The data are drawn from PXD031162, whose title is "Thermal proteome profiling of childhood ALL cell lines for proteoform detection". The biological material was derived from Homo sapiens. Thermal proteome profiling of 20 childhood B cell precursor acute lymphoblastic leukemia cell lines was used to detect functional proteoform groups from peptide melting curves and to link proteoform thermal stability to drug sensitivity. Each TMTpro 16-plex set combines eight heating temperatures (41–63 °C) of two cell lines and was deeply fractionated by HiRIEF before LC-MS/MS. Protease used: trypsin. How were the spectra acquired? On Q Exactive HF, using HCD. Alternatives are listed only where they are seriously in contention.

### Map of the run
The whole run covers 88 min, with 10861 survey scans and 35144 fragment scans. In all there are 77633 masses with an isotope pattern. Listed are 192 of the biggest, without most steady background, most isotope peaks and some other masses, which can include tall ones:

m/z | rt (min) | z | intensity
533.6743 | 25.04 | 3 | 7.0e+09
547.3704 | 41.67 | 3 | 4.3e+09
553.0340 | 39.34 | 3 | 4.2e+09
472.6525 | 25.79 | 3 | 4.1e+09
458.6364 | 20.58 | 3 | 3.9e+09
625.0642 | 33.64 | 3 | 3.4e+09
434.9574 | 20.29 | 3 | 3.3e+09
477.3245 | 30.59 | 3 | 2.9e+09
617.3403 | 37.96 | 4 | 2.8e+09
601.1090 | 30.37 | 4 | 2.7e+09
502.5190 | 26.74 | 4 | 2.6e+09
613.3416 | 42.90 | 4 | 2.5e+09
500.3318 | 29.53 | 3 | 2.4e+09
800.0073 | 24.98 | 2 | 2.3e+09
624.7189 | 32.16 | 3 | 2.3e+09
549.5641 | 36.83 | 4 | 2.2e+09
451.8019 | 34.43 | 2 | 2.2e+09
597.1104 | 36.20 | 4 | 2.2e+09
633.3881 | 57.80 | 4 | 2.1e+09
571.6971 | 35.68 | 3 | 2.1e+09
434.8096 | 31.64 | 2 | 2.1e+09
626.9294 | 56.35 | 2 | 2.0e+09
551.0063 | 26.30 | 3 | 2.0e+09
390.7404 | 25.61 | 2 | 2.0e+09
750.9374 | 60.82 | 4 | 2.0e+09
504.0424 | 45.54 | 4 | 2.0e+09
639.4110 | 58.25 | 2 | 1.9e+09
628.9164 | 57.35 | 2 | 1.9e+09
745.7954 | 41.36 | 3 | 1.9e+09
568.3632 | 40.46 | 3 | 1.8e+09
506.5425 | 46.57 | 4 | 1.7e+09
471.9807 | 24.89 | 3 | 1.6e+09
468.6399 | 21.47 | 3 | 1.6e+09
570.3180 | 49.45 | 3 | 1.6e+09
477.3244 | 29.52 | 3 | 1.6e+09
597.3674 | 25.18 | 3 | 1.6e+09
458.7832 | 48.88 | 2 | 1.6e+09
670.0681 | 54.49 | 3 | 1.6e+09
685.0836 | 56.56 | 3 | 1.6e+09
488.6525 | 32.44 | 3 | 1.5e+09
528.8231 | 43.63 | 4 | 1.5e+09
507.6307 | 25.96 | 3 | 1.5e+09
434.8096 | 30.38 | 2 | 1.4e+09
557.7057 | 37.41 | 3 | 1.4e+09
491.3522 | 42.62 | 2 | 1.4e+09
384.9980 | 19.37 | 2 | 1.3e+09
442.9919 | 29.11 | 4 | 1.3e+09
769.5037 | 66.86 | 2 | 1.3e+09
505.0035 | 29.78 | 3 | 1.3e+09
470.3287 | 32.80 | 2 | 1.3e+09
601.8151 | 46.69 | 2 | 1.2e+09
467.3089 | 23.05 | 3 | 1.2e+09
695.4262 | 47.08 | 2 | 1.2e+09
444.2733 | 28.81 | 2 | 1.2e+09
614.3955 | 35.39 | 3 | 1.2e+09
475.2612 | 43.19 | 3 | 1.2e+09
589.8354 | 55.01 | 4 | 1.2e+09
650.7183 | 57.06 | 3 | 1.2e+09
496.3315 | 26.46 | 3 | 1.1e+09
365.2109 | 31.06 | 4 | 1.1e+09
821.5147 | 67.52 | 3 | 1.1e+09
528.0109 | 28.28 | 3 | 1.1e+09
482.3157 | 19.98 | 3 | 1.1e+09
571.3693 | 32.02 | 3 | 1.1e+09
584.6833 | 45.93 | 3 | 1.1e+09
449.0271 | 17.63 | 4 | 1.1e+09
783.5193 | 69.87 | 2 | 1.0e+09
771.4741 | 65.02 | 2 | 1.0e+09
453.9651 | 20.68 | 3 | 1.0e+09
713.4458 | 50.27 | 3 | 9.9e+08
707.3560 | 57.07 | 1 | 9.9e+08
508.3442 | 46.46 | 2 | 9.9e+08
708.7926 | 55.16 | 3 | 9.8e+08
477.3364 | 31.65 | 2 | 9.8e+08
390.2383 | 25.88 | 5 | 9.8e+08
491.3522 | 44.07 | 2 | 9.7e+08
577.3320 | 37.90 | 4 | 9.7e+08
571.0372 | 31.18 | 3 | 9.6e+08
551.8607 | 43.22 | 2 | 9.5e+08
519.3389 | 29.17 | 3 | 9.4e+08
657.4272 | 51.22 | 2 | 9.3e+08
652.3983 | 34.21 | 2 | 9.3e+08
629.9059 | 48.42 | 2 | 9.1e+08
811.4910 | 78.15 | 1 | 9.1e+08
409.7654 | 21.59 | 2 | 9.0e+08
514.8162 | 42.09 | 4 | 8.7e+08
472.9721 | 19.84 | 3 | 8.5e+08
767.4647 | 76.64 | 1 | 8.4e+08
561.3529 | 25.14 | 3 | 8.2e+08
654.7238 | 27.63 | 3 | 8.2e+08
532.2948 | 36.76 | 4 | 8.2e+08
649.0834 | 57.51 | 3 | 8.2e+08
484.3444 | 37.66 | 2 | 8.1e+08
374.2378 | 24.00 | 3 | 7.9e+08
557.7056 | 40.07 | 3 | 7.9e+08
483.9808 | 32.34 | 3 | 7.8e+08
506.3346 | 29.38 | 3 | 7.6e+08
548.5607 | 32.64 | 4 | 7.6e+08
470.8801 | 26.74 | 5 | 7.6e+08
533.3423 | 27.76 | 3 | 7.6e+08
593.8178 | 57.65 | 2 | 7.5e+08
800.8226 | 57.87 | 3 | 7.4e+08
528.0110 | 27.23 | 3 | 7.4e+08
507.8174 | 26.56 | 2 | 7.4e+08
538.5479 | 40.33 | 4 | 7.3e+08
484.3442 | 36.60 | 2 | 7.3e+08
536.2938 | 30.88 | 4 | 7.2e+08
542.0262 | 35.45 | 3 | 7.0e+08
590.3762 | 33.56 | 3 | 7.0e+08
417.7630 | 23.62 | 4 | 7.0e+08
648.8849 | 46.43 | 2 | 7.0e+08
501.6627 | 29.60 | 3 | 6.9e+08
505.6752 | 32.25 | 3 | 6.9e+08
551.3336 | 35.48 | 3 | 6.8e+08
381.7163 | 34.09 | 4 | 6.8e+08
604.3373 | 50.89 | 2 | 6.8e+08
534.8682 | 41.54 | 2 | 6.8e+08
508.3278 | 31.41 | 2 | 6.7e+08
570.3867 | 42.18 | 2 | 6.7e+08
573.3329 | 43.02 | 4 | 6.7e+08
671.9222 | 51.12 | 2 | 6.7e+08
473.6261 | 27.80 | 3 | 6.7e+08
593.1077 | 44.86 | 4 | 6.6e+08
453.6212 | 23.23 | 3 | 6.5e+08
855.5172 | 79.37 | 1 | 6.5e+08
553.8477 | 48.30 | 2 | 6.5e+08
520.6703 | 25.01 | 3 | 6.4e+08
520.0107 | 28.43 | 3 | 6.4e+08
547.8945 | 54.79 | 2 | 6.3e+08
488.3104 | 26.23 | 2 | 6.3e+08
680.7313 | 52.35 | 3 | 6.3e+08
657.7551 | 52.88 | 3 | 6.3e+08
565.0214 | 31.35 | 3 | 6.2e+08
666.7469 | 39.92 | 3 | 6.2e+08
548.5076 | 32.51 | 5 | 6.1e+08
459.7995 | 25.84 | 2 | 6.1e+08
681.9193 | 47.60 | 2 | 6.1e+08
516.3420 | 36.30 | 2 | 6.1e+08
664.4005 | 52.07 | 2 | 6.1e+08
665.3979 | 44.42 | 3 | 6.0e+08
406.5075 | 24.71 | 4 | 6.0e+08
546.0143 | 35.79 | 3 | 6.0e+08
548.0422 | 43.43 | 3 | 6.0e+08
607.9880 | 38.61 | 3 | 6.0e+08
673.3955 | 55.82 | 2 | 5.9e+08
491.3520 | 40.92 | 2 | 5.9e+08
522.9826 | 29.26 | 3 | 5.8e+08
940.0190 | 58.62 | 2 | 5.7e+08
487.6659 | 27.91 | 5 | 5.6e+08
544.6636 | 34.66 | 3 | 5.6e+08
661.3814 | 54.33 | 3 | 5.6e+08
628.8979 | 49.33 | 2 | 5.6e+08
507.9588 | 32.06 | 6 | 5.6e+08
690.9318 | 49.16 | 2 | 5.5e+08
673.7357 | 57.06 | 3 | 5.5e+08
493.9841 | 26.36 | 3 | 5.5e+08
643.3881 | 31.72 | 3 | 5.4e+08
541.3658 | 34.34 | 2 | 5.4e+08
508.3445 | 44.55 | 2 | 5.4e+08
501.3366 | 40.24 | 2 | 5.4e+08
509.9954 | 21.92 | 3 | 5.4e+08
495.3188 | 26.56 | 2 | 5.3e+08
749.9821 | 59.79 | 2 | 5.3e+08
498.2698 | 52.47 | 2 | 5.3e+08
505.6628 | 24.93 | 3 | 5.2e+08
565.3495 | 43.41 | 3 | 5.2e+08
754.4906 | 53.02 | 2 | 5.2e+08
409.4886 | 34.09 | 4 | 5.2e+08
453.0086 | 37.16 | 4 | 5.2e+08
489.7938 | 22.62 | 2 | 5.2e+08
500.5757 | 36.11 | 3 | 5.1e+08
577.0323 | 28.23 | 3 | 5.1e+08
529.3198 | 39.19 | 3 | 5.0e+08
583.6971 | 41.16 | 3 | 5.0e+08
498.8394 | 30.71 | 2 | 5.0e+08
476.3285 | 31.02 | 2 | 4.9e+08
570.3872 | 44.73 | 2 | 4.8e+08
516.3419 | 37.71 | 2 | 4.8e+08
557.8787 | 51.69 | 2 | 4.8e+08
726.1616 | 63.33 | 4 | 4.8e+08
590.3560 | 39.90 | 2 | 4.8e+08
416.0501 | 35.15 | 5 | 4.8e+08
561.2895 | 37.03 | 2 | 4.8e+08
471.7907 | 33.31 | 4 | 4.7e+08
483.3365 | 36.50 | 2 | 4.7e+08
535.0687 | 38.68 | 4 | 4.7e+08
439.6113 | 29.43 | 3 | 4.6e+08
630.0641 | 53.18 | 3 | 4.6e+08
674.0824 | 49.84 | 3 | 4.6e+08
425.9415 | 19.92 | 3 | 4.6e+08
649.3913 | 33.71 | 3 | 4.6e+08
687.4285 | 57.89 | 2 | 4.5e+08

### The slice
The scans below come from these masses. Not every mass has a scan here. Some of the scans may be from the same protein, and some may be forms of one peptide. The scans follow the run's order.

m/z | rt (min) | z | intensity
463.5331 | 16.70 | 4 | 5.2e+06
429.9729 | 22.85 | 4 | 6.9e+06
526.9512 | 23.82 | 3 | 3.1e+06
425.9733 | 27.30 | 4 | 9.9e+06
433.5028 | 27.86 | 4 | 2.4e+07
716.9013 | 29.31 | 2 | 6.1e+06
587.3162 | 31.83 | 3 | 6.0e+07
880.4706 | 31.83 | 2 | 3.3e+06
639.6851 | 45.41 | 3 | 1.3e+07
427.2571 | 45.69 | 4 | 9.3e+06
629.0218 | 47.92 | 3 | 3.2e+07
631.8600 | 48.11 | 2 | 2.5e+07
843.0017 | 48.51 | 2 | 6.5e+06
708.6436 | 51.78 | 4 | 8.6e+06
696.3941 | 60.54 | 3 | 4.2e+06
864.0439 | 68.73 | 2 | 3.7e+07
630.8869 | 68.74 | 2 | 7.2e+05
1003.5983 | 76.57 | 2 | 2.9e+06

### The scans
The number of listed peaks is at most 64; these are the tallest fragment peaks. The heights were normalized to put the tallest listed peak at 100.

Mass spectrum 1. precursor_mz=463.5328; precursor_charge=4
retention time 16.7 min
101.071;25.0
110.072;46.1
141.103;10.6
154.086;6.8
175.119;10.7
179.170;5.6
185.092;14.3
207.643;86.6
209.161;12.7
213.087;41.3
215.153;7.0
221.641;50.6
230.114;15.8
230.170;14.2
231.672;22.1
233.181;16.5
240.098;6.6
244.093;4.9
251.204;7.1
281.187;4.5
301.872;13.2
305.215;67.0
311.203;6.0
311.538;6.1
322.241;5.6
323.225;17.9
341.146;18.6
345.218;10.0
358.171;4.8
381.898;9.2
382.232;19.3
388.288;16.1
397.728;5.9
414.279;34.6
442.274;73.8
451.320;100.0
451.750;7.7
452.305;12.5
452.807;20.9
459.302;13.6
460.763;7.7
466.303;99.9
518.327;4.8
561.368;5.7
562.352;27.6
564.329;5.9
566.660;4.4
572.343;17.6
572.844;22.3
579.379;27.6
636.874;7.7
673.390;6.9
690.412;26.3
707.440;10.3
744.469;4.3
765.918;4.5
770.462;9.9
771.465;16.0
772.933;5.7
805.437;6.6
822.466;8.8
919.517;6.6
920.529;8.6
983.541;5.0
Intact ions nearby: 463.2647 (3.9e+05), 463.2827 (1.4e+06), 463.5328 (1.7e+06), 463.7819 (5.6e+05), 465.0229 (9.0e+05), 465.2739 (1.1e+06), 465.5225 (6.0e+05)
Sequences that fit: none found

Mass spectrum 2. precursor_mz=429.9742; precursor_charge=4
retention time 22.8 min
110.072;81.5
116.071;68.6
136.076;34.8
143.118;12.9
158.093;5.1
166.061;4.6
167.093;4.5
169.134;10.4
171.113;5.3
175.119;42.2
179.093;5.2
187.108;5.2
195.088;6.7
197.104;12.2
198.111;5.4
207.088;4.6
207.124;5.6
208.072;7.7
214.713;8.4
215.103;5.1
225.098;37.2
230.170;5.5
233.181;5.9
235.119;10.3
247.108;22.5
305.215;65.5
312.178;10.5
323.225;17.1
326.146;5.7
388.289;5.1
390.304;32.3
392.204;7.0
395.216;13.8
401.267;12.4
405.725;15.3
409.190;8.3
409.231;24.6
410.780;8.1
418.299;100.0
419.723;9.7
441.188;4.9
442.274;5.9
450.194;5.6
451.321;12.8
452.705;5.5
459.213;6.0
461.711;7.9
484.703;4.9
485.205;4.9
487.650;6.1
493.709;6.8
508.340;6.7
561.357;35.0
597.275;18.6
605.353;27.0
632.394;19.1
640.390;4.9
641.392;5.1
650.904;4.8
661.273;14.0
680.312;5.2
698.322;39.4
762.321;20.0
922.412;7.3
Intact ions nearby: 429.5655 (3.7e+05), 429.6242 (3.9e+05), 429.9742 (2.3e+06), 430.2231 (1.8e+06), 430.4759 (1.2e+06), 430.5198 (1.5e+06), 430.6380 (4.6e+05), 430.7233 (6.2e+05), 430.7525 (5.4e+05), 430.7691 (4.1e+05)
Sequences that fit:
- (tmtpro)-LE(me)AVSHTSDM(ox)HR, 90%
Marked peaks:
| m/z | ion |
|---|---|
| 110.072 | imm(H) |
| 158.093 | y1-NH3 |
| 175.119 | y1 |
| 305.215 | whole tag |
| 312.178 | y2 |
| 326.146 | int(SHT) |
| 390.304 | a1 |
| 395.216 | y3-CH4SO |
| 418.299 | b1 |
| 441.188 | y7-H2O^2 |
| 450.194 | y7^2 |
| 459.213 | y3 |
| 461.711 | y8-CH4SO^2 |
| 484.703 | y8-H2O^2 |
| 485.205 | y8-H2O^2 M+1 |
| 493.709 | y8^2 |
| 561.357 | b2 |
| 597.275 | y5-CH4SO |
| 632.394 | b3 |
| 661.273 | y5 |
| 698.322 | y6-CH4SO |
| 762.321 | y6 |
| 922.412 | y8-CH4SO |

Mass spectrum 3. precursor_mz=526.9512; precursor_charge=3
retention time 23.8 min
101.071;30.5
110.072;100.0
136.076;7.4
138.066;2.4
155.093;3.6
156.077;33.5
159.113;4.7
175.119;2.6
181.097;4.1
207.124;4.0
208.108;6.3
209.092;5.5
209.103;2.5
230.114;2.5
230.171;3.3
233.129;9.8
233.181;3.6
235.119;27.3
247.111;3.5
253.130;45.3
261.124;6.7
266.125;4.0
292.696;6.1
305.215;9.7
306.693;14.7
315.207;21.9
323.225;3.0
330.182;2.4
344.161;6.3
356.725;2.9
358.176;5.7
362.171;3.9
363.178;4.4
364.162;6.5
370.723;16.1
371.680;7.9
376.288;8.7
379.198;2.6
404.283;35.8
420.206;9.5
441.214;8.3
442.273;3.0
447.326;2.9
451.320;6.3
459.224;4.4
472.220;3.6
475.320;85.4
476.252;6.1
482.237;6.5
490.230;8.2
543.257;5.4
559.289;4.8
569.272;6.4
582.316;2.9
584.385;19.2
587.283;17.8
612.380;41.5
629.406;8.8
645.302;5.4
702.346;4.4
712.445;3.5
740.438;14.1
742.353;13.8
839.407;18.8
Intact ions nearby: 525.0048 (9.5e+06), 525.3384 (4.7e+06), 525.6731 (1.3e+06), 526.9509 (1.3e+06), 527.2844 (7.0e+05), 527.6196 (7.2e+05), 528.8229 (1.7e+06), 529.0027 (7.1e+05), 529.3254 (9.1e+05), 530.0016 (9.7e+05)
Sequences that fit:
- (tmtpro)-VAHQPPYTQPH, 99%
Marked peaks:
| m/z | ion |
|---|---|
| 101.071 | imm(Q) |
| 110.072 | imm(H) |
| 136.076 | imm(Y) |
| 138.066 | y1-H2O |
| 156.077 | y1 |
| 209.103 | int(AH) |
| 230.114 | int(TQ) |
| 233.129 | int(PY-CO) |
| 235.119 | y2-H2O |
| 253.130 | y2 |
| 261.124 | int(PY) |
| 266.125 | int(HQ) |
| 305.215 | whole tag |
| 306.693 | b3^2 |
| 344.161 | int(PYT-H2O) |
| 358.176 | int(PPY) |
| 362.171 | int(PYT) |
| 363.178 | y3-H2O |
| 364.162 | y3-NH3 |
| 370.723 | b4^2 |
| 371.680 | y6^2 |
| 376.288 | a1 |
| 404.283 | b1 |
| 420.206 | y7^2 |
| 447.326 | a2 |
| 459.224 | int(PPYT) |
| 475.320 | b2 |
| 482.237 | y4 |
| 490.230 | int(PYTQ) |
| 584.385 | a3 |
| 587.283 | int(PPYTQ) |
| 612.380 | b3 |
| 645.302 | y5 |
| 712.445 | a4 |
| 740.438 | b4 |
| 742.353 | y6 |
| 839.407 | y7 |

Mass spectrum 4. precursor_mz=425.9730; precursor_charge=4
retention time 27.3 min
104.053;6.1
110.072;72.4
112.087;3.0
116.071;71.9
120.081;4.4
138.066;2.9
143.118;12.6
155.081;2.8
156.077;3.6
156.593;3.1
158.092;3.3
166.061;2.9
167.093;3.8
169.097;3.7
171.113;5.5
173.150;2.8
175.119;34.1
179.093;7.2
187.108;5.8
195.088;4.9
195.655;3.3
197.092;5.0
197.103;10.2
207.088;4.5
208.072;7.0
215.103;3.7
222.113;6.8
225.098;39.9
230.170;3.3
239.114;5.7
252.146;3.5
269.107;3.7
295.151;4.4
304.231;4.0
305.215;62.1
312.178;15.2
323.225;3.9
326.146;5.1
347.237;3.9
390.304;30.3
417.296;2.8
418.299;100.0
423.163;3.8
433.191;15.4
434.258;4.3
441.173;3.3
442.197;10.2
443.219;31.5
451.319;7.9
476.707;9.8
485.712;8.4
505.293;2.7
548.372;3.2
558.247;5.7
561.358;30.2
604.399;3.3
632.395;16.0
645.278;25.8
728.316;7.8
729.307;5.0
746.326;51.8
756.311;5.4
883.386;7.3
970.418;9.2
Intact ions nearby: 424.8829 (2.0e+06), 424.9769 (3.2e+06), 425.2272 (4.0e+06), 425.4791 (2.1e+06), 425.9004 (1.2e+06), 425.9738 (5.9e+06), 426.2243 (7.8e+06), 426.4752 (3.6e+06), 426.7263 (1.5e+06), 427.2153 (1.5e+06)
Relative to scan 2, the neutral mass is about 16.00 Da lighter. Shared peaks include that scan's b1, b2, b3, y1 and y2. Moved by the same mass, divided by the ion's charge: scan 2's y3 to 443.219, y5 to 645.278, y6 to 746.326, y7^2 to 442.197, y8^2 to 485.712.
Sequences that fit:
- (tmtpro)-LE(me)AVSHTSDMHR, 90%
Marked peaks:
| m/z | ion |
|---|---|
| 104.053 | imm(M) |
| 110.072 | imm(H) |
| 112.087 | imm(R-NH3) |
| 143.118 | int(AV-CO) |
| 156.593 | y2^2 |
| 158.092 | y1-NH3 |
| 169.097 | int(VS-H2O) |
| 171.113 | int(AV) |
| 175.119 | y1 |
| 187.108 | int(VS) |
| 197.092 | int(E(me)A-H2O) |
| 197.103 | int(SH-CO) |
| 207.088 | int(SH-H2O) |
| 215.103 | int(E(me)A) |
| 222.113 | y3^2 |
| 225.098 | int(SH) |
| 239.114 | int(HT) |
| 269.107 | int(MH) |
| 295.151 | y2-NH3 |
| 305.215 | whole tag |
| 312.178 | y2 |
| 326.146 | int(SHT) |
| 390.304 | a1 |
| 418.299 | b1 |
| 433.191 | y7-H2O^2 |
| 441.173 | int(HTSD) |
| 442.197 | y7^2 |
| 443.219 | y3 |
| 476.707 | y8-H2O^2 |
| 485.712 | y8^2 |
| 558.247 | y4 |
| 561.358 | b2 |
| 604.399 | a3 |
| 632.395 | b3 |
| 645.278 | y5 |
| 728.316 | y6-H2O |
| 746.326 | y6 |
| 883.386 | y7 |
| 970.418 | y8 |

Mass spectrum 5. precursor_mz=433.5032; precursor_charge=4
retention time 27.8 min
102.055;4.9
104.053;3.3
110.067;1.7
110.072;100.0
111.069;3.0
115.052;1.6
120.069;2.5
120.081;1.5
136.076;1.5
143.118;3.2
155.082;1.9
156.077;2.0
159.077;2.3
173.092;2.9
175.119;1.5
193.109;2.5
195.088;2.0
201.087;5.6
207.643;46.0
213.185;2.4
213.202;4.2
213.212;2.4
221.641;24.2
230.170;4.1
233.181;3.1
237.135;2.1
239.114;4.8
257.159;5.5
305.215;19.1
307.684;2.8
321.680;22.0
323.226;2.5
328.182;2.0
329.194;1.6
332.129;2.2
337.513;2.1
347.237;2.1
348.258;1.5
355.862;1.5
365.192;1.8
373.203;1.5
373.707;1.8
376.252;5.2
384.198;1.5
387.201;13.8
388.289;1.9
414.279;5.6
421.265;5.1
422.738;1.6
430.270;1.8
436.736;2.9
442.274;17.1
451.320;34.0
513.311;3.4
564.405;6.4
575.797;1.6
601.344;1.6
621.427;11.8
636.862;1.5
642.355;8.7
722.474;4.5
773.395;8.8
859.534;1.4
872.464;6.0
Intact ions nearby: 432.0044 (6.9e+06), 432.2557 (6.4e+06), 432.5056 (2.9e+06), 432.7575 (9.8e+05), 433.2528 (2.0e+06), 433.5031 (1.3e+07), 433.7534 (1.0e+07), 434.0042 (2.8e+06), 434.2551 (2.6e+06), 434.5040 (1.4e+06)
Sequences that fit:
- (tmtpro)-HAEMVHTGLK(tmtpro), 99%
Marked peaks:
| m/z | ion |
|---|---|
| 102.055 | imm(E) |
| 104.053 | imm(M) |
| 110.072 | imm(H) |
| 159.077 | int(TG) |
| 173.092 | int(AE-CO) |
| 201.087 | int(AE) |
| 221.641 | b1^2 |
| 237.135 | int(VH) |
| 239.114 | int(HT) |
| 257.159 | b2^2 |
| 305.215 | whole tag |
| 321.680 | b3^2 |
| 332.129 | int(AEM) |
| 387.201 | b4^2 |
| 414.279 | a1 |
| 421.265 | y5-H2O^2 |
| 430.270 | y5^2 |
| 436.736 | b5^2 |
| 442.274 | b1 |
| 451.320 | y1 |
| 513.311 | b2 |
| 564.405 | y2 |
| 621.427 | y3 |
| 642.355 | b3 |
| 722.474 | y4 |
| 773.395 | b4 |
| 859.534 | y5 |
| 872.464 | b5 |

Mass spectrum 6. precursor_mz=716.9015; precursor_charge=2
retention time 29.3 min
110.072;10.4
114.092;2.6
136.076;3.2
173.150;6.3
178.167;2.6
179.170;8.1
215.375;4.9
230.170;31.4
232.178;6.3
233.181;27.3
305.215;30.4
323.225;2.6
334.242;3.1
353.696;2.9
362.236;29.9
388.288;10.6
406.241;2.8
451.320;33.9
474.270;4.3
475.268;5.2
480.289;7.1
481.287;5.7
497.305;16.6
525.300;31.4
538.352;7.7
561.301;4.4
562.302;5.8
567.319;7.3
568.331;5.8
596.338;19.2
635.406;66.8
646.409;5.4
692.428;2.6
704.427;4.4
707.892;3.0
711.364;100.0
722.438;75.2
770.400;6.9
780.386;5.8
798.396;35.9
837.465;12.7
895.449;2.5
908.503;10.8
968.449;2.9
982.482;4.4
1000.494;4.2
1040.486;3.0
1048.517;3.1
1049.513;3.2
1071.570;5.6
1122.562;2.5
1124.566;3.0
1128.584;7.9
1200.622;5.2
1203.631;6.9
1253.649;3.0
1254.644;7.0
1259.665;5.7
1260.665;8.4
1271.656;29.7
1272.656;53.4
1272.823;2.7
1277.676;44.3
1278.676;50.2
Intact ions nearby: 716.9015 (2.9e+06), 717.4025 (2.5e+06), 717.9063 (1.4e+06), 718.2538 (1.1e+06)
Sequences that fit:
- (tmtpro)-GYADSPSK(tmtpro), 99%
Marked peaks:
| m/z | ion |
|---|---|
| 136.076 | imm(Y) |
| 305.215 | whole tag |
| 334.242 | a1 |
| 362.236 | b1 |
| 451.320 | y1 |
| 497.305 | a2 |
| 525.300 | b2 |
| 538.352 | y2 |
| 596.338 | b3 |
| 635.406 | y3 |
| 704.427 | y4-H2O |
| 707.892 | prec-H2O^2 |
| 711.364 | b4 |
| 722.438 | y4 |
| 770.400 | a5 |
| 780.386 | b5-H2O |
| 798.396 | b5 |
| 837.465 | y5 |
| 895.449 | b6 |
| 908.503 | y6 |
| 982.482 | b7 |
| 1071.570 | y7 |

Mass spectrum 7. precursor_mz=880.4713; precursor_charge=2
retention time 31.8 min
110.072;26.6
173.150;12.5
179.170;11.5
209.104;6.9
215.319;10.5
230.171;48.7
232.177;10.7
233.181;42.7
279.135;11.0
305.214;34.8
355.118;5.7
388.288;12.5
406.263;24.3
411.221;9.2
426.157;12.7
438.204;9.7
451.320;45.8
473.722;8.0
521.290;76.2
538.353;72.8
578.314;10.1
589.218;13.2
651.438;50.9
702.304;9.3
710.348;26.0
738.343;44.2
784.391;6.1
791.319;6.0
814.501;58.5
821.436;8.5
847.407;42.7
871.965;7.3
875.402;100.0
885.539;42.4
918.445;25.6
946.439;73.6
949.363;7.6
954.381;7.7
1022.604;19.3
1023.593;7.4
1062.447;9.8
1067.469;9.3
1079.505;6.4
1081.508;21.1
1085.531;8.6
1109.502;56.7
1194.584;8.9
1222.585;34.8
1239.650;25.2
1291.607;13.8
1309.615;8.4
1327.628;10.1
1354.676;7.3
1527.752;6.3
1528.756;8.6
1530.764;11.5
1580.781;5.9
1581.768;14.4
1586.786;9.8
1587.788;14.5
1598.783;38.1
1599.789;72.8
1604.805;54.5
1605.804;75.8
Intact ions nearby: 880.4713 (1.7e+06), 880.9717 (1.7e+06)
Sequences that fit:
- (tmtpro)-TDGC(cam)HAYLSK(tmtpro), 99%
Marked peaks:
| m/z | ion |
|---|---|
| 110.072 | imm(H) |
| 209.104 | int(HA) |
| 305.214 | whole tag |
| 355.118 | int(GC(cam)H) |
| 406.263 | b1 |
| 426.157 | int(GC(cam)HA) |
| 438.204 | b5^2 |
| 451.320 | y1 |
| 473.722 | b6^2 |
| 521.290 | b2 |
| 538.353 | y2 |
| 578.314 | b3 |
| 651.438 | y3 |
| 710.348 | a4 |
| 738.343 | b4 |
| 814.501 | y4 |
| 847.407 | a5 |
| 875.402 | b5 |
| 885.539 | y5 |
| 918.445 | a6 |
| 946.439 | b6 |
| 1022.604 | y6 |
| 1081.508 | a7 |
| 1109.502 | b7 |
| 1194.584 | a8 |
| 1222.585 | b8 |
| 1239.650 | y8 |
| 1291.607 | b9-H2O |
| 1309.615 | b9 |
| 1354.676 | y9 |

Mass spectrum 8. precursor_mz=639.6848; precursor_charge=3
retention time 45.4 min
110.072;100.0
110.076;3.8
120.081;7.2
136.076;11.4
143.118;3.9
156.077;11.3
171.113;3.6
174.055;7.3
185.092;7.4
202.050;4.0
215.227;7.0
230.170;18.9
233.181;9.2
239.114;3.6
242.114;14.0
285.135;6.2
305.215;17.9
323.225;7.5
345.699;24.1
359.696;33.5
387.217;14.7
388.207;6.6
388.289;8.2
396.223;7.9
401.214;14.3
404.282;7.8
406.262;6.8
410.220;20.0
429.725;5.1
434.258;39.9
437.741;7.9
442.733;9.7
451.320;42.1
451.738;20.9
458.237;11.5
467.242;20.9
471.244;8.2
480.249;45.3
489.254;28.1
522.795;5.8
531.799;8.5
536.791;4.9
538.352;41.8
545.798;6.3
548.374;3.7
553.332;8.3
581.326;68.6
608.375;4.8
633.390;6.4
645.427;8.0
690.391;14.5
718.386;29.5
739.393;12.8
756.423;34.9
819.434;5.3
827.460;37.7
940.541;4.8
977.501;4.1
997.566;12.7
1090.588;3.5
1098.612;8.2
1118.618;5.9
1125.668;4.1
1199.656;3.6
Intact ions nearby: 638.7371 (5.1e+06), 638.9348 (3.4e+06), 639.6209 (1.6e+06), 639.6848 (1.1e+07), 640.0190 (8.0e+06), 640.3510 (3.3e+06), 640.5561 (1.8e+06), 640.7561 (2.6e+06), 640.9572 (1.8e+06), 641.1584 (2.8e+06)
Sequences that fit:
- (tmtpro)-EFHTTGLAW(diox)SK(tmtpro), 90%
Marked peaks:
| m/z | ion |
|---|---|
| 110.072 | imm(H) |
| 120.081 | imm(F) |
| 143.118 | int(GL-CO) |
| 171.113 | int(GL) |
| 239.114 | int(HT) |
| 285.135 | int(FH) |
| 305.215 | whole tag |
| 359.696 | b3^2 |
| 401.214 | b4-H2O^2 |
| 406.262 | a1 |
| 410.220 | b4^2 |
| 434.258 | b1 |
| 451.320 | y1 |
| 451.738 | b5-H2O^2 |
| 480.249 | b6-H2O^2 |
| 489.254 | b6^2 |
| 536.791 | b7-H2O^2 |
| 538.352 | y2 |
| 545.798 | b7^2 |
| 553.332 | a2 |
| 581.326 | b2 |
| 690.391 | a3 |
| 718.386 | b3 |
| 739.393 | y3-NH3 |
| 756.423 | y3 |
| 819.434 | b4 |
| 827.460 | y4 |
| 940.541 | y5 |
| 977.501 | b6 |
| 997.566 | y6 |
| 1090.588 | b7 |
| 1098.612 | y7 |
| 1199.656 | y8 |

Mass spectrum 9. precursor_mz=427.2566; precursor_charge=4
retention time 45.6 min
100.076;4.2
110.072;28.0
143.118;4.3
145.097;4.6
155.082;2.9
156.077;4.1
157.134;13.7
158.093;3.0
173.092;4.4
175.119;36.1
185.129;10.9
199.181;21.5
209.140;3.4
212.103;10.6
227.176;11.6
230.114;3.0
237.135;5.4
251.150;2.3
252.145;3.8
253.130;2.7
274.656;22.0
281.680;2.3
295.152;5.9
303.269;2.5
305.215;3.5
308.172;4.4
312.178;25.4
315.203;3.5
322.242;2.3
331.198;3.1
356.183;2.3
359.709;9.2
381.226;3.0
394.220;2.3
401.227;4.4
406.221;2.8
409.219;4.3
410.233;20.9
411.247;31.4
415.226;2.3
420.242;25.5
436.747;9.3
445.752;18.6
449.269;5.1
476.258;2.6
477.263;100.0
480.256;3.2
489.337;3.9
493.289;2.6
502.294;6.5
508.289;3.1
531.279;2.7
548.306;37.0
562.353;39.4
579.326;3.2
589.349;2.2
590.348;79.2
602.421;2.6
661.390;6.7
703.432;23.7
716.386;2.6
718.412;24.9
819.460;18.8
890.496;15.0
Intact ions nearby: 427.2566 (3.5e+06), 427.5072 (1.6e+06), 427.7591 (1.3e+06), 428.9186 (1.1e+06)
Sequences that fit:
- (tmtpro)-DGILLATGLHVHR, 99%
Marked peaks:
| m/z | ion |
|---|---|
| 110.072 | imm(H) |
| 145.097 | int(AT-CO) |
| 155.082 | int(AT-H2O) |
| 157.134 | int(LA-CO) |
| 158.093 | y1-NH3 |
| 173.092 | int(AT) |
| 175.119 | y1 |
| 185.129 | int(LA) |
| 199.181 | int(IL-CO) |
| 209.140 | int(HV-CO) |
| 212.103 | int(ATG-H2O) |
| 227.176 | int(IL) |
| 230.114 | int(ATG) |
| 237.135 | int(HV) |
| 251.150 | int(LH) |
| 274.656 | y4^2 |
| 295.152 | y2-NH3 |
| 305.215 | whole tag |
| 308.172 | int(GLH) |
| 312.178 | y2 |
| 331.198 | y5^2 |
| 359.709 | y6^2 |
| 394.220 | y3-NH3 |
| 401.227 | y7-H2O^2 |
| 409.219 | int(TGLH) |
| 410.233 | y7^2 |
| 411.247 | y3 |
| 420.242 | b1 |
| 436.747 | y8-H2O^2 |
| 445.752 | y8^2 |
| 449.269 | a2 |
| 477.263 | b2 |
| 493.289 | y9-H2O^2 |
| 502.294 | y9^2 |
| 531.279 | y4-NH3 |
| 548.306 | y4 |
| 562.353 | a3 |
| 590.348 | b3 |
| 661.390 | y5 |
| 703.432 | b4 |
| 718.412 | y6 |
| 819.460 | y7 |
| 890.496 | y8 |

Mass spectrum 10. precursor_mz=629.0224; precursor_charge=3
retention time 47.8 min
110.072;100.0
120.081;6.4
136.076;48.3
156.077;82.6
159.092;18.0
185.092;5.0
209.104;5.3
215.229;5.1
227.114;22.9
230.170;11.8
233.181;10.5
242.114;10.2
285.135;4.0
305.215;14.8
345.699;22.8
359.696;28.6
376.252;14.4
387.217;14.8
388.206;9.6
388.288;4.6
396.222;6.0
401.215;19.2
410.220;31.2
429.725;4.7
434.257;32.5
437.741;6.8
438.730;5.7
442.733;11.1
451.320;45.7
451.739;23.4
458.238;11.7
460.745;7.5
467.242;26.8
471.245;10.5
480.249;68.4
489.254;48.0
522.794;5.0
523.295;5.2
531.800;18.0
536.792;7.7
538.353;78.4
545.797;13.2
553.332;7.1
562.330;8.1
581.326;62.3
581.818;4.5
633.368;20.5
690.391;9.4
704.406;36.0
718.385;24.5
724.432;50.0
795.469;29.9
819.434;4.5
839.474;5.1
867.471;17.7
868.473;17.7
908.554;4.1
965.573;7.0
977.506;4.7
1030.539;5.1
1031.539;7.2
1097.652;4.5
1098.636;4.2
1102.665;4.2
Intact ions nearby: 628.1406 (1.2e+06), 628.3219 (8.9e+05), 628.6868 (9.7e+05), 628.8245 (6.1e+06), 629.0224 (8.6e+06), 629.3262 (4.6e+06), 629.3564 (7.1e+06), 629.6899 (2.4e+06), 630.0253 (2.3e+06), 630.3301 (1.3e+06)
Relative to scan 8, this peptide measures about 31.99 Da lighter. Shared peaks include that scan's b3^2, b4, b4^2, b6, b6^2, b7^2, y1 and y2. Moved by the same mass: that scan's y3 to 724.432, y4 to 795.469, y5 to 908.554, y6 to 965.573.
Sequences that fit:
- (tmtpro)-EFHTTGLAWSK(tmtpro), 99%
Marked peaks:
| m/z | ion |
|---|---|
| 110.072 | imm(H) |
| 120.081 | imm(F) |
| 159.092 | imm(W) |
| 285.135 | int(FH) |
| 305.215 | whole tag |
| 359.696 | b3^2 |
| 401.215 | b4-H2O^2 |
| 410.220 | b4^2 |
| 434.257 | b1 |
| 451.320 | y1 |
| 451.739 | b5-H2O^2 |
| 458.238 | int(LAWS) |
| 460.745 | b5^2 |
| 480.249 | b6-H2O^2 |
| 489.254 | b6^2 |
| 536.792 | b7-H2O^2 |
| 538.353 | y2 |
| 545.797 | b7^2 |
| 553.332 | a2 |
| 581.326 | b2 |
| 690.391 | a3 |
| 718.385 | b3 |
| 724.432 | y3 |
| 795.469 | y4 |
| 819.434 | b4 |
| 908.554 | y5 |
| 965.573 | y6 |
| 977.506 | b6 |

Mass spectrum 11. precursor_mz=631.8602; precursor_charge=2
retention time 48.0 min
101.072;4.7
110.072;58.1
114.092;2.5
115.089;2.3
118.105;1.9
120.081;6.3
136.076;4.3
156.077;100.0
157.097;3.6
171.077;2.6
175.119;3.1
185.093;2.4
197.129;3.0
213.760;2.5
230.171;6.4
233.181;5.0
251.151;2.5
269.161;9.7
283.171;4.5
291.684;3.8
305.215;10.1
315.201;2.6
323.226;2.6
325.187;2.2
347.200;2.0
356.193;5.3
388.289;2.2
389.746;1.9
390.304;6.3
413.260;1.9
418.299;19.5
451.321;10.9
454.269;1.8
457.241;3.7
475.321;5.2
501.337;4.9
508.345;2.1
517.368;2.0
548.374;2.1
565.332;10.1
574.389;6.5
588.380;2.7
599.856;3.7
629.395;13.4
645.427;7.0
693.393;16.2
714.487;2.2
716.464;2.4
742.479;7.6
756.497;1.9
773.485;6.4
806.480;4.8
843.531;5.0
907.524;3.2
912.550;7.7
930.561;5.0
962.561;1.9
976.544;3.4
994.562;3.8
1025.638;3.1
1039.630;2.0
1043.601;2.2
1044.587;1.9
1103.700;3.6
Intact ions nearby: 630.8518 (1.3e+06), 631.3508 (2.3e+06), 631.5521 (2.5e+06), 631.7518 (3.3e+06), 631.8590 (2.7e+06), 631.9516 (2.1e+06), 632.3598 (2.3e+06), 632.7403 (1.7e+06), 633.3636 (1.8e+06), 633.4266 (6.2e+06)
Sequences that fit:
- (tmtpro)-LM(ox)QITSLH, 99%
Marked peaks:
| m/z | ion |
|---|---|
| 101.072 | imm(Q) |
| 110.072 | imm(H) |
| 156.077 | y1 |
| 251.151 | y2-H2O |
| 269.161 | y2 |
| 305.215 | whole tag |
| 356.193 | y3 |
| 390.304 | a1 |
| 418.299 | b1 |
| 457.241 | y4 |
| 501.337 | b2-CH4SO |
| 565.332 | b2 |
| 599.856 | prec-CH4SO^2 |
| 629.395 | b3-CH4SO |
| 693.393 | b3 |
| 742.479 | b4-CH4SO |
| 806.480 | b4 |
| 843.531 | b5-CH4SO |
| 907.524 | b5 |
| 930.561 | b6-CH4SO |
| 976.544 | b6-H2O |
| 994.562 | b6 |

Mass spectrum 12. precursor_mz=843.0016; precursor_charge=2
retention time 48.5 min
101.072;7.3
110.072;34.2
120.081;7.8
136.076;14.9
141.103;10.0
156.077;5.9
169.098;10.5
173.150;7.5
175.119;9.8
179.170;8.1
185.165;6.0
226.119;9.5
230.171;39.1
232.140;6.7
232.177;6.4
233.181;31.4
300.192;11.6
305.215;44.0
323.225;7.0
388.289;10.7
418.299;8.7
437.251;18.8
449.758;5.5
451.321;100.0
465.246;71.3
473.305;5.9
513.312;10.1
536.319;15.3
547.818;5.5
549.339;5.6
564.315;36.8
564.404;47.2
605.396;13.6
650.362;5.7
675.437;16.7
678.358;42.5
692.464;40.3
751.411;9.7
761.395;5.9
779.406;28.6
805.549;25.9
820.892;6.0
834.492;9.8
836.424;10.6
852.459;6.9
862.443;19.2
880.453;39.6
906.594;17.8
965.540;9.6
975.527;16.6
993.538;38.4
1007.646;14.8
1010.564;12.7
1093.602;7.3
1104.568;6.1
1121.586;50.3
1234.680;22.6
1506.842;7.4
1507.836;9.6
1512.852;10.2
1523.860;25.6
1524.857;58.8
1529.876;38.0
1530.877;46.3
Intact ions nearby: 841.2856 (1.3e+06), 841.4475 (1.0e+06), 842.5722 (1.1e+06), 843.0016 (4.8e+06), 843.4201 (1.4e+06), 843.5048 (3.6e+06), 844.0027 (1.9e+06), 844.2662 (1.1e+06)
Sequences that fit:
- (tmtpro)-C(cam)VNTTLQIK(tmtpro), 99%
Marked peaks:
| m/z | ion |
|---|---|
| 101.072 | imm(Q) |
| 305.215 | whole tag |
| 437.251 | a1 |
| 451.321 | y1 |
| 465.246 | b1 |
| 536.319 | a2 |
| 564.315 | b2 |
| 564.404 | y2 |
| 650.362 | a3 |
| 675.437 | y3-NH3 |
| 678.358 | b3 |
| 692.464 | y3 |
| 751.411 | a4 |
| 761.395 | b4-H2O |
| 779.406 | b4 |
| 805.549 | y4 |
| 834.492 | prec-NH3^2 |
| 852.459 | a5 |
| 862.443 | b5-H2O |
| 880.453 | b5 |
| 906.594 | y5 |
| 965.540 | a6 |
| 975.527 | b6-H2O |
| 993.538 | b6 |
| 1007.646 | y6 |
| 1093.602 | a7 |
| 1104.568 | b7-NH3 |
| 1121.586 | b7 |
| 1234.680 | b8 |

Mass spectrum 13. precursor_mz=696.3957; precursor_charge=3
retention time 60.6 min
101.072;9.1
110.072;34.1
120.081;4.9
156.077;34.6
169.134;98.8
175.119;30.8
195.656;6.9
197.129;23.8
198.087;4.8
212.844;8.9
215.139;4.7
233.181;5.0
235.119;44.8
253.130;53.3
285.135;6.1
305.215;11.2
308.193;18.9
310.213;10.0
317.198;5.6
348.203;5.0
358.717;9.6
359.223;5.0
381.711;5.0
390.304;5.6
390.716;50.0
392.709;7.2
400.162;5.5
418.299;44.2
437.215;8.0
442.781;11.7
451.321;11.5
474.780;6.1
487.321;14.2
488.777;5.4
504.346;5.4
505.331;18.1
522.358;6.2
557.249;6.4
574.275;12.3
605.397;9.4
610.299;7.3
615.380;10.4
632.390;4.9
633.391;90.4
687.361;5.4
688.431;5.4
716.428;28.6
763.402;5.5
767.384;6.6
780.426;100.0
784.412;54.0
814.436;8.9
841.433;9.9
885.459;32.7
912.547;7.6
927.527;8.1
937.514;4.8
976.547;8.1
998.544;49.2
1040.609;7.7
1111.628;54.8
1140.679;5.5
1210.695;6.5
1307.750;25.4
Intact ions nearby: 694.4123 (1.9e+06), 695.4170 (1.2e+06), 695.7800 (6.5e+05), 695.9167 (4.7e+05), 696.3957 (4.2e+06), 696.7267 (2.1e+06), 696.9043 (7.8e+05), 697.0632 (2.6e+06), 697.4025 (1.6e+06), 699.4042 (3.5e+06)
Sequences that fit:
- (tmtpro)-ISQM(ox)PVILTPLHFDR, 99%
Marked peaks:
| m/z | ion |
|---|---|
| 101.072 | imm(Q) |
| 110.072 | imm(H) |
| 120.081 | imm(F) |
| 169.134 | int(PV-CO) |
| 175.119 | y1 |
| 197.129 | int(PV) |
| 215.139 | int(LT) |
| 285.135 | int(HF) |
| 305.215 | whole tag |
| 310.213 | int(PVI) |
| 348.203 | int(PLH) |
| 390.304 | a1 |
| 392.709 | y6^2 |
| 400.162 | int(HFD) |
| 418.299 | b1 |
| 437.215 | y3 |
| 487.321 | b2-H2O |
| 505.331 | b2 |
| 557.249 | y4-NH3 |
| 574.275 | y4 |
| 605.397 | a3 |
| 610.299 | int(PLHFD) |
| 615.380 | b3-H2O |
| 633.391 | b3 |
| 687.361 | y5 |
| 716.428 | b4-CH4SO |
| 763.402 | b4-NH3 |
| 767.384 | y6-NH3 |
| 780.426 | b4 |
| 784.412 | y6 |
| 885.459 | y7 |
| 912.547 | b6-CH4SO |
| 976.547 | b6 |
| 998.544 | y8 |
| 1111.628 | y9 |
| 1210.695 | y10 |
| 1307.750 | y11 |

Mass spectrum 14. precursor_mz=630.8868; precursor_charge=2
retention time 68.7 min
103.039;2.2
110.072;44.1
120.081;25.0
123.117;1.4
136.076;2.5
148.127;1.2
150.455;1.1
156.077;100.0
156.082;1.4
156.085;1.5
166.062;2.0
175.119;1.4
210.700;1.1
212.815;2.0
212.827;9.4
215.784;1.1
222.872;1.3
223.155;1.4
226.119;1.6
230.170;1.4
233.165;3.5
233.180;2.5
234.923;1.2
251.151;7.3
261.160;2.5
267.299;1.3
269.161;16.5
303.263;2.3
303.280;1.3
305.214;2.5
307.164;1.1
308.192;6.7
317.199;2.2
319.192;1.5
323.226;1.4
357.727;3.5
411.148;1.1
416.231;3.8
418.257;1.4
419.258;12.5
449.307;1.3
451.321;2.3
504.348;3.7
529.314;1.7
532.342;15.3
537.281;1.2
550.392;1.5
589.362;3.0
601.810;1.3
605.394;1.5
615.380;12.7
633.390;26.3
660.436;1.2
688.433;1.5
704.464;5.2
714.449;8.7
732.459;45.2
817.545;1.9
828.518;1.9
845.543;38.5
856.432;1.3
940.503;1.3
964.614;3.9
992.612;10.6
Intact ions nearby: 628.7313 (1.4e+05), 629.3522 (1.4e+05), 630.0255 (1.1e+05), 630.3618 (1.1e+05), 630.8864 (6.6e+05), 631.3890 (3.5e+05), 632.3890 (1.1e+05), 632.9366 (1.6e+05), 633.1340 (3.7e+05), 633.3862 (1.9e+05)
Sequences that fit:
- (tmtpro)-NITVLFLH, 99%
Marked peaks:
| m/z | ion |
|---|---|
| 110.072 | imm(H) |
| 120.081 | imm(F) |
| 156.077 | y1 |
| 233.165 | int(LF-CO) |
| 251.151 | y2-H2O |
| 261.160 | int(LF) |
| 269.161 | y2 |
| 305.214 | whole tag |
| 416.231 | y3 |
| 419.258 | b1 |
| 504.348 | a2 |
| 529.314 | y4 |
| 532.342 | b2 |
| 605.394 | a3 |
| 615.380 | b3-H2O |
| 633.390 | b3 |
| 704.464 | a4 |
| 714.449 | b4-H2O |
| 732.459 | b4 |
| 817.545 | a5 |
| 828.518 | b5-NH3 |
| 845.543 | b5 |
| 964.614 | a6 |
| 992.612 | b6 |

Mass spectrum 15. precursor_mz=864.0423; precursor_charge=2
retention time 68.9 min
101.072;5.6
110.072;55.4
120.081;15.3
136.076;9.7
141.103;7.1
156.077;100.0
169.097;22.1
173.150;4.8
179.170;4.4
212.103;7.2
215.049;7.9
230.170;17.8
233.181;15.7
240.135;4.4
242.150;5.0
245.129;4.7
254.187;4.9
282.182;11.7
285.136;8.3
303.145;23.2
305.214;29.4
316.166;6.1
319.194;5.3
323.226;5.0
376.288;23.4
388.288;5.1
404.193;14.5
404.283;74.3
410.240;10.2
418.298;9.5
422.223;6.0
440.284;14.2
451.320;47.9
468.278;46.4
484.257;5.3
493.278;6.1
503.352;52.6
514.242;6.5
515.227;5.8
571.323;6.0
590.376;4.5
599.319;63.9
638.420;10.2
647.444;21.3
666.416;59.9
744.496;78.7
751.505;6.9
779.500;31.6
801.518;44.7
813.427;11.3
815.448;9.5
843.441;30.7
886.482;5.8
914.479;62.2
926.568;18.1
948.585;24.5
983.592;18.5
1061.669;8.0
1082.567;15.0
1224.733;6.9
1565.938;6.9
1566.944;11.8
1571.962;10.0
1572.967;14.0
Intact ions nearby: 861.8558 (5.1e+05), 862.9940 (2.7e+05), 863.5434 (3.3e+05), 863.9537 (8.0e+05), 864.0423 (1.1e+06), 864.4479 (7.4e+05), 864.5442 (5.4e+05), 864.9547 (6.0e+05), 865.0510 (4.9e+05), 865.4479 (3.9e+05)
Sequences that fit:
- (tmtpro)-VVYIFGPPVK(tmtpro), 99%
Marked peaks:
| m/z | ion |
|---|---|
| 120.081 | imm(F) |
| 136.076 | imm(Y) |
| 305.214 | whole tag |
| 376.288 | a1 |
| 404.283 | b1 |
| 451.320 | y1 |
| 503.352 | b2 |
| 638.420 | a3 |
| 647.444 | y3 |
| 666.416 | b3 |
| 744.496 | y4 |
| 751.505 | a4 |
| 779.500 | b4 |
| 801.518 | y5 |
| 926.568 | b5 |
| 948.585 | y6 |
| 983.592 | b6 |
| 1061.669 | y7 |
| 1224.733 | y8 |

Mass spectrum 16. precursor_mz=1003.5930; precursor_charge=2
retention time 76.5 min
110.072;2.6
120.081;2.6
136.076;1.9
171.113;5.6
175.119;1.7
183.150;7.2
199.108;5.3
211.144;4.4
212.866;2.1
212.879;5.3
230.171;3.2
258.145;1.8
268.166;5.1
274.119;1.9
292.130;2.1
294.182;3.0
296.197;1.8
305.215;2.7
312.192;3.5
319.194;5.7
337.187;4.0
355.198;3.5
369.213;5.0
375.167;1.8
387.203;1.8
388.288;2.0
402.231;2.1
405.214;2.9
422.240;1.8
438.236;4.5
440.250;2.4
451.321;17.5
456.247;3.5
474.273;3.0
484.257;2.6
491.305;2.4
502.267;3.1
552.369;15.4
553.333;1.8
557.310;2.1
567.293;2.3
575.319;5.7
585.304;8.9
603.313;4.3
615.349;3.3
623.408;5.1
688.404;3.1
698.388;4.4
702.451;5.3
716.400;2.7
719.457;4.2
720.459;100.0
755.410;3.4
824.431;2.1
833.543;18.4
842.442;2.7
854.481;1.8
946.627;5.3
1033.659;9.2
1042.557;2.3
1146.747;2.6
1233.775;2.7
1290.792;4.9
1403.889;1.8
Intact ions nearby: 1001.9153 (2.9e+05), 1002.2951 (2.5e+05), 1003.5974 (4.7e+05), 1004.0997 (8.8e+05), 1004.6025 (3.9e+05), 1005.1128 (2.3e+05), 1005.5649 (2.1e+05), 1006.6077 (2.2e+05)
Sequences that fit:
- TPIGSFLGSLSLLPATK(tmtpro), 90%
Marked peaks:
| m/z | ion |
|---|---|
| 120.081 | imm(F) |
| 171.113 | a2 |
| 183.150 | int(PI-CO) |
| 199.108 | b2 |
| 211.144 | int(PI) |
| 258.145 | int(IGS) |
| 268.166 | int(PIG) |
| 274.119 | int(GSF-H2O) |
| 292.130 | int(GSF) |
| 294.182 | b3-H2O |
| 305.215 | whole tag |
| 312.192 | b3 |
| 355.198 | int(PIGS) |
| 369.213 | b4 |
| 405.214 | int(IGSF) |
| 438.236 | b5-H2O |
| 451.321 | y1 |
| 456.247 | b5 |
| 502.267 | int(PIGSF) |
| 552.369 | y2 |
| 575.319 | a6 |
| 585.304 | b6-H2O |
| 603.313 | b6 |
| 615.349 | int(PIGSFL) |
| 623.408 | y3 |
| 688.404 | a7 |
| 698.388 | b7-H2O |
| 702.451 | y11^2 |
| 716.400 | b7 |
| 720.459 | y4 |
| 755.410 | b8-H2O |
| 833.543 | y5 |
| 842.442 | b9-H2O |
| 946.627 | y6 |
| 1033.659 | y7 |
| 1042.557 | b11-H2O |
| 1146.747 | y8 |
| 1233.775 | y9 |
| 1290.792 | y10 |
| 1403.889 | y11 |

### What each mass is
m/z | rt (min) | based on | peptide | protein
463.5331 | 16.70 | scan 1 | unlabelled | -
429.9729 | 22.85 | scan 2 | (tmtpro)-LE(me)AVSHTSDM(ox)HR | CAP1
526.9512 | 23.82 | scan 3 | (tmtpro)-VAHQPPYTQPH | ERBIN
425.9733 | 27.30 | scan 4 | (tmtpro)-LE(me)AVSHTSDMHR | CAP1
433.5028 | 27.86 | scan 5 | (tmtpro)-HAEMVHTGLK(tmtpro) | CAP1
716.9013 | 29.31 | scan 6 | (tmtpro)-GYADSPSK(tmtpro) | CAP1
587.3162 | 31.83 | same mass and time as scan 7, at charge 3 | (tmtpro)-TDGC(cam)HAYLSK(tmtpro) | CAP1
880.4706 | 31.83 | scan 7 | (tmtpro)-TDGC(cam)HAYLSK(tmtpro) | CAP1
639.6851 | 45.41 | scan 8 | (tmtpro)-EFHTTGLAW(diox)SK(tmtpro) | CAP1
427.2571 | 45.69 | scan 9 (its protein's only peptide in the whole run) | (tmtpro)-DGILLATGLHVHR | RXRB (or a close relative) (rests on one peptide)
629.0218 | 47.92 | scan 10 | (tmtpro)-EFHTTGLAWSK(tmtpro) | CAP1
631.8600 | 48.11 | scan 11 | (tmtpro)-LM(ox)QITSLH | GMPS
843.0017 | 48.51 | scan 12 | (tmtpro)-C(cam)VNTTLQIK(tmtpro) | CAP1
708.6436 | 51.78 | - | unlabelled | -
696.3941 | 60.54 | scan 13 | (tmtpro)-ISQM(ox)PVILTPLHFDR | GMPS
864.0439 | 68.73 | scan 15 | (tmtpro)-VVYIFGPPVK(tmtpro) | GMPS
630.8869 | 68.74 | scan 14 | (tmtpro)-NITVLFLH | ERBIN
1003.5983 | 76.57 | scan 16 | TPIGSFLGSLSLLPATK(tmtpro) | ACAT1

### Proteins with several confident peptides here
- Scans 2, 4, 5, 6, 7, 8, 10 and 12: 6 peptides of Adenylyl cyclase-associated protein 1 (CAP1, Q01518). These scans cover residues 18-37, 72-81, 199-209, 356-364 and 413-422 of its 475 residues.
- Scans 3 and 14: 2 peptides of Erbin (ERBIN, Q96RT1). These scans cover residues 346-353 and 1298-1308 of its 1412 residues.
- Scans 11, 13 and 15: 3 peptides of GMP synthase [glutamine-hydrolyzing] (GMPS, P49915). These scans cover residues 498-505, 560-569 and 608-622 of its 693 residues.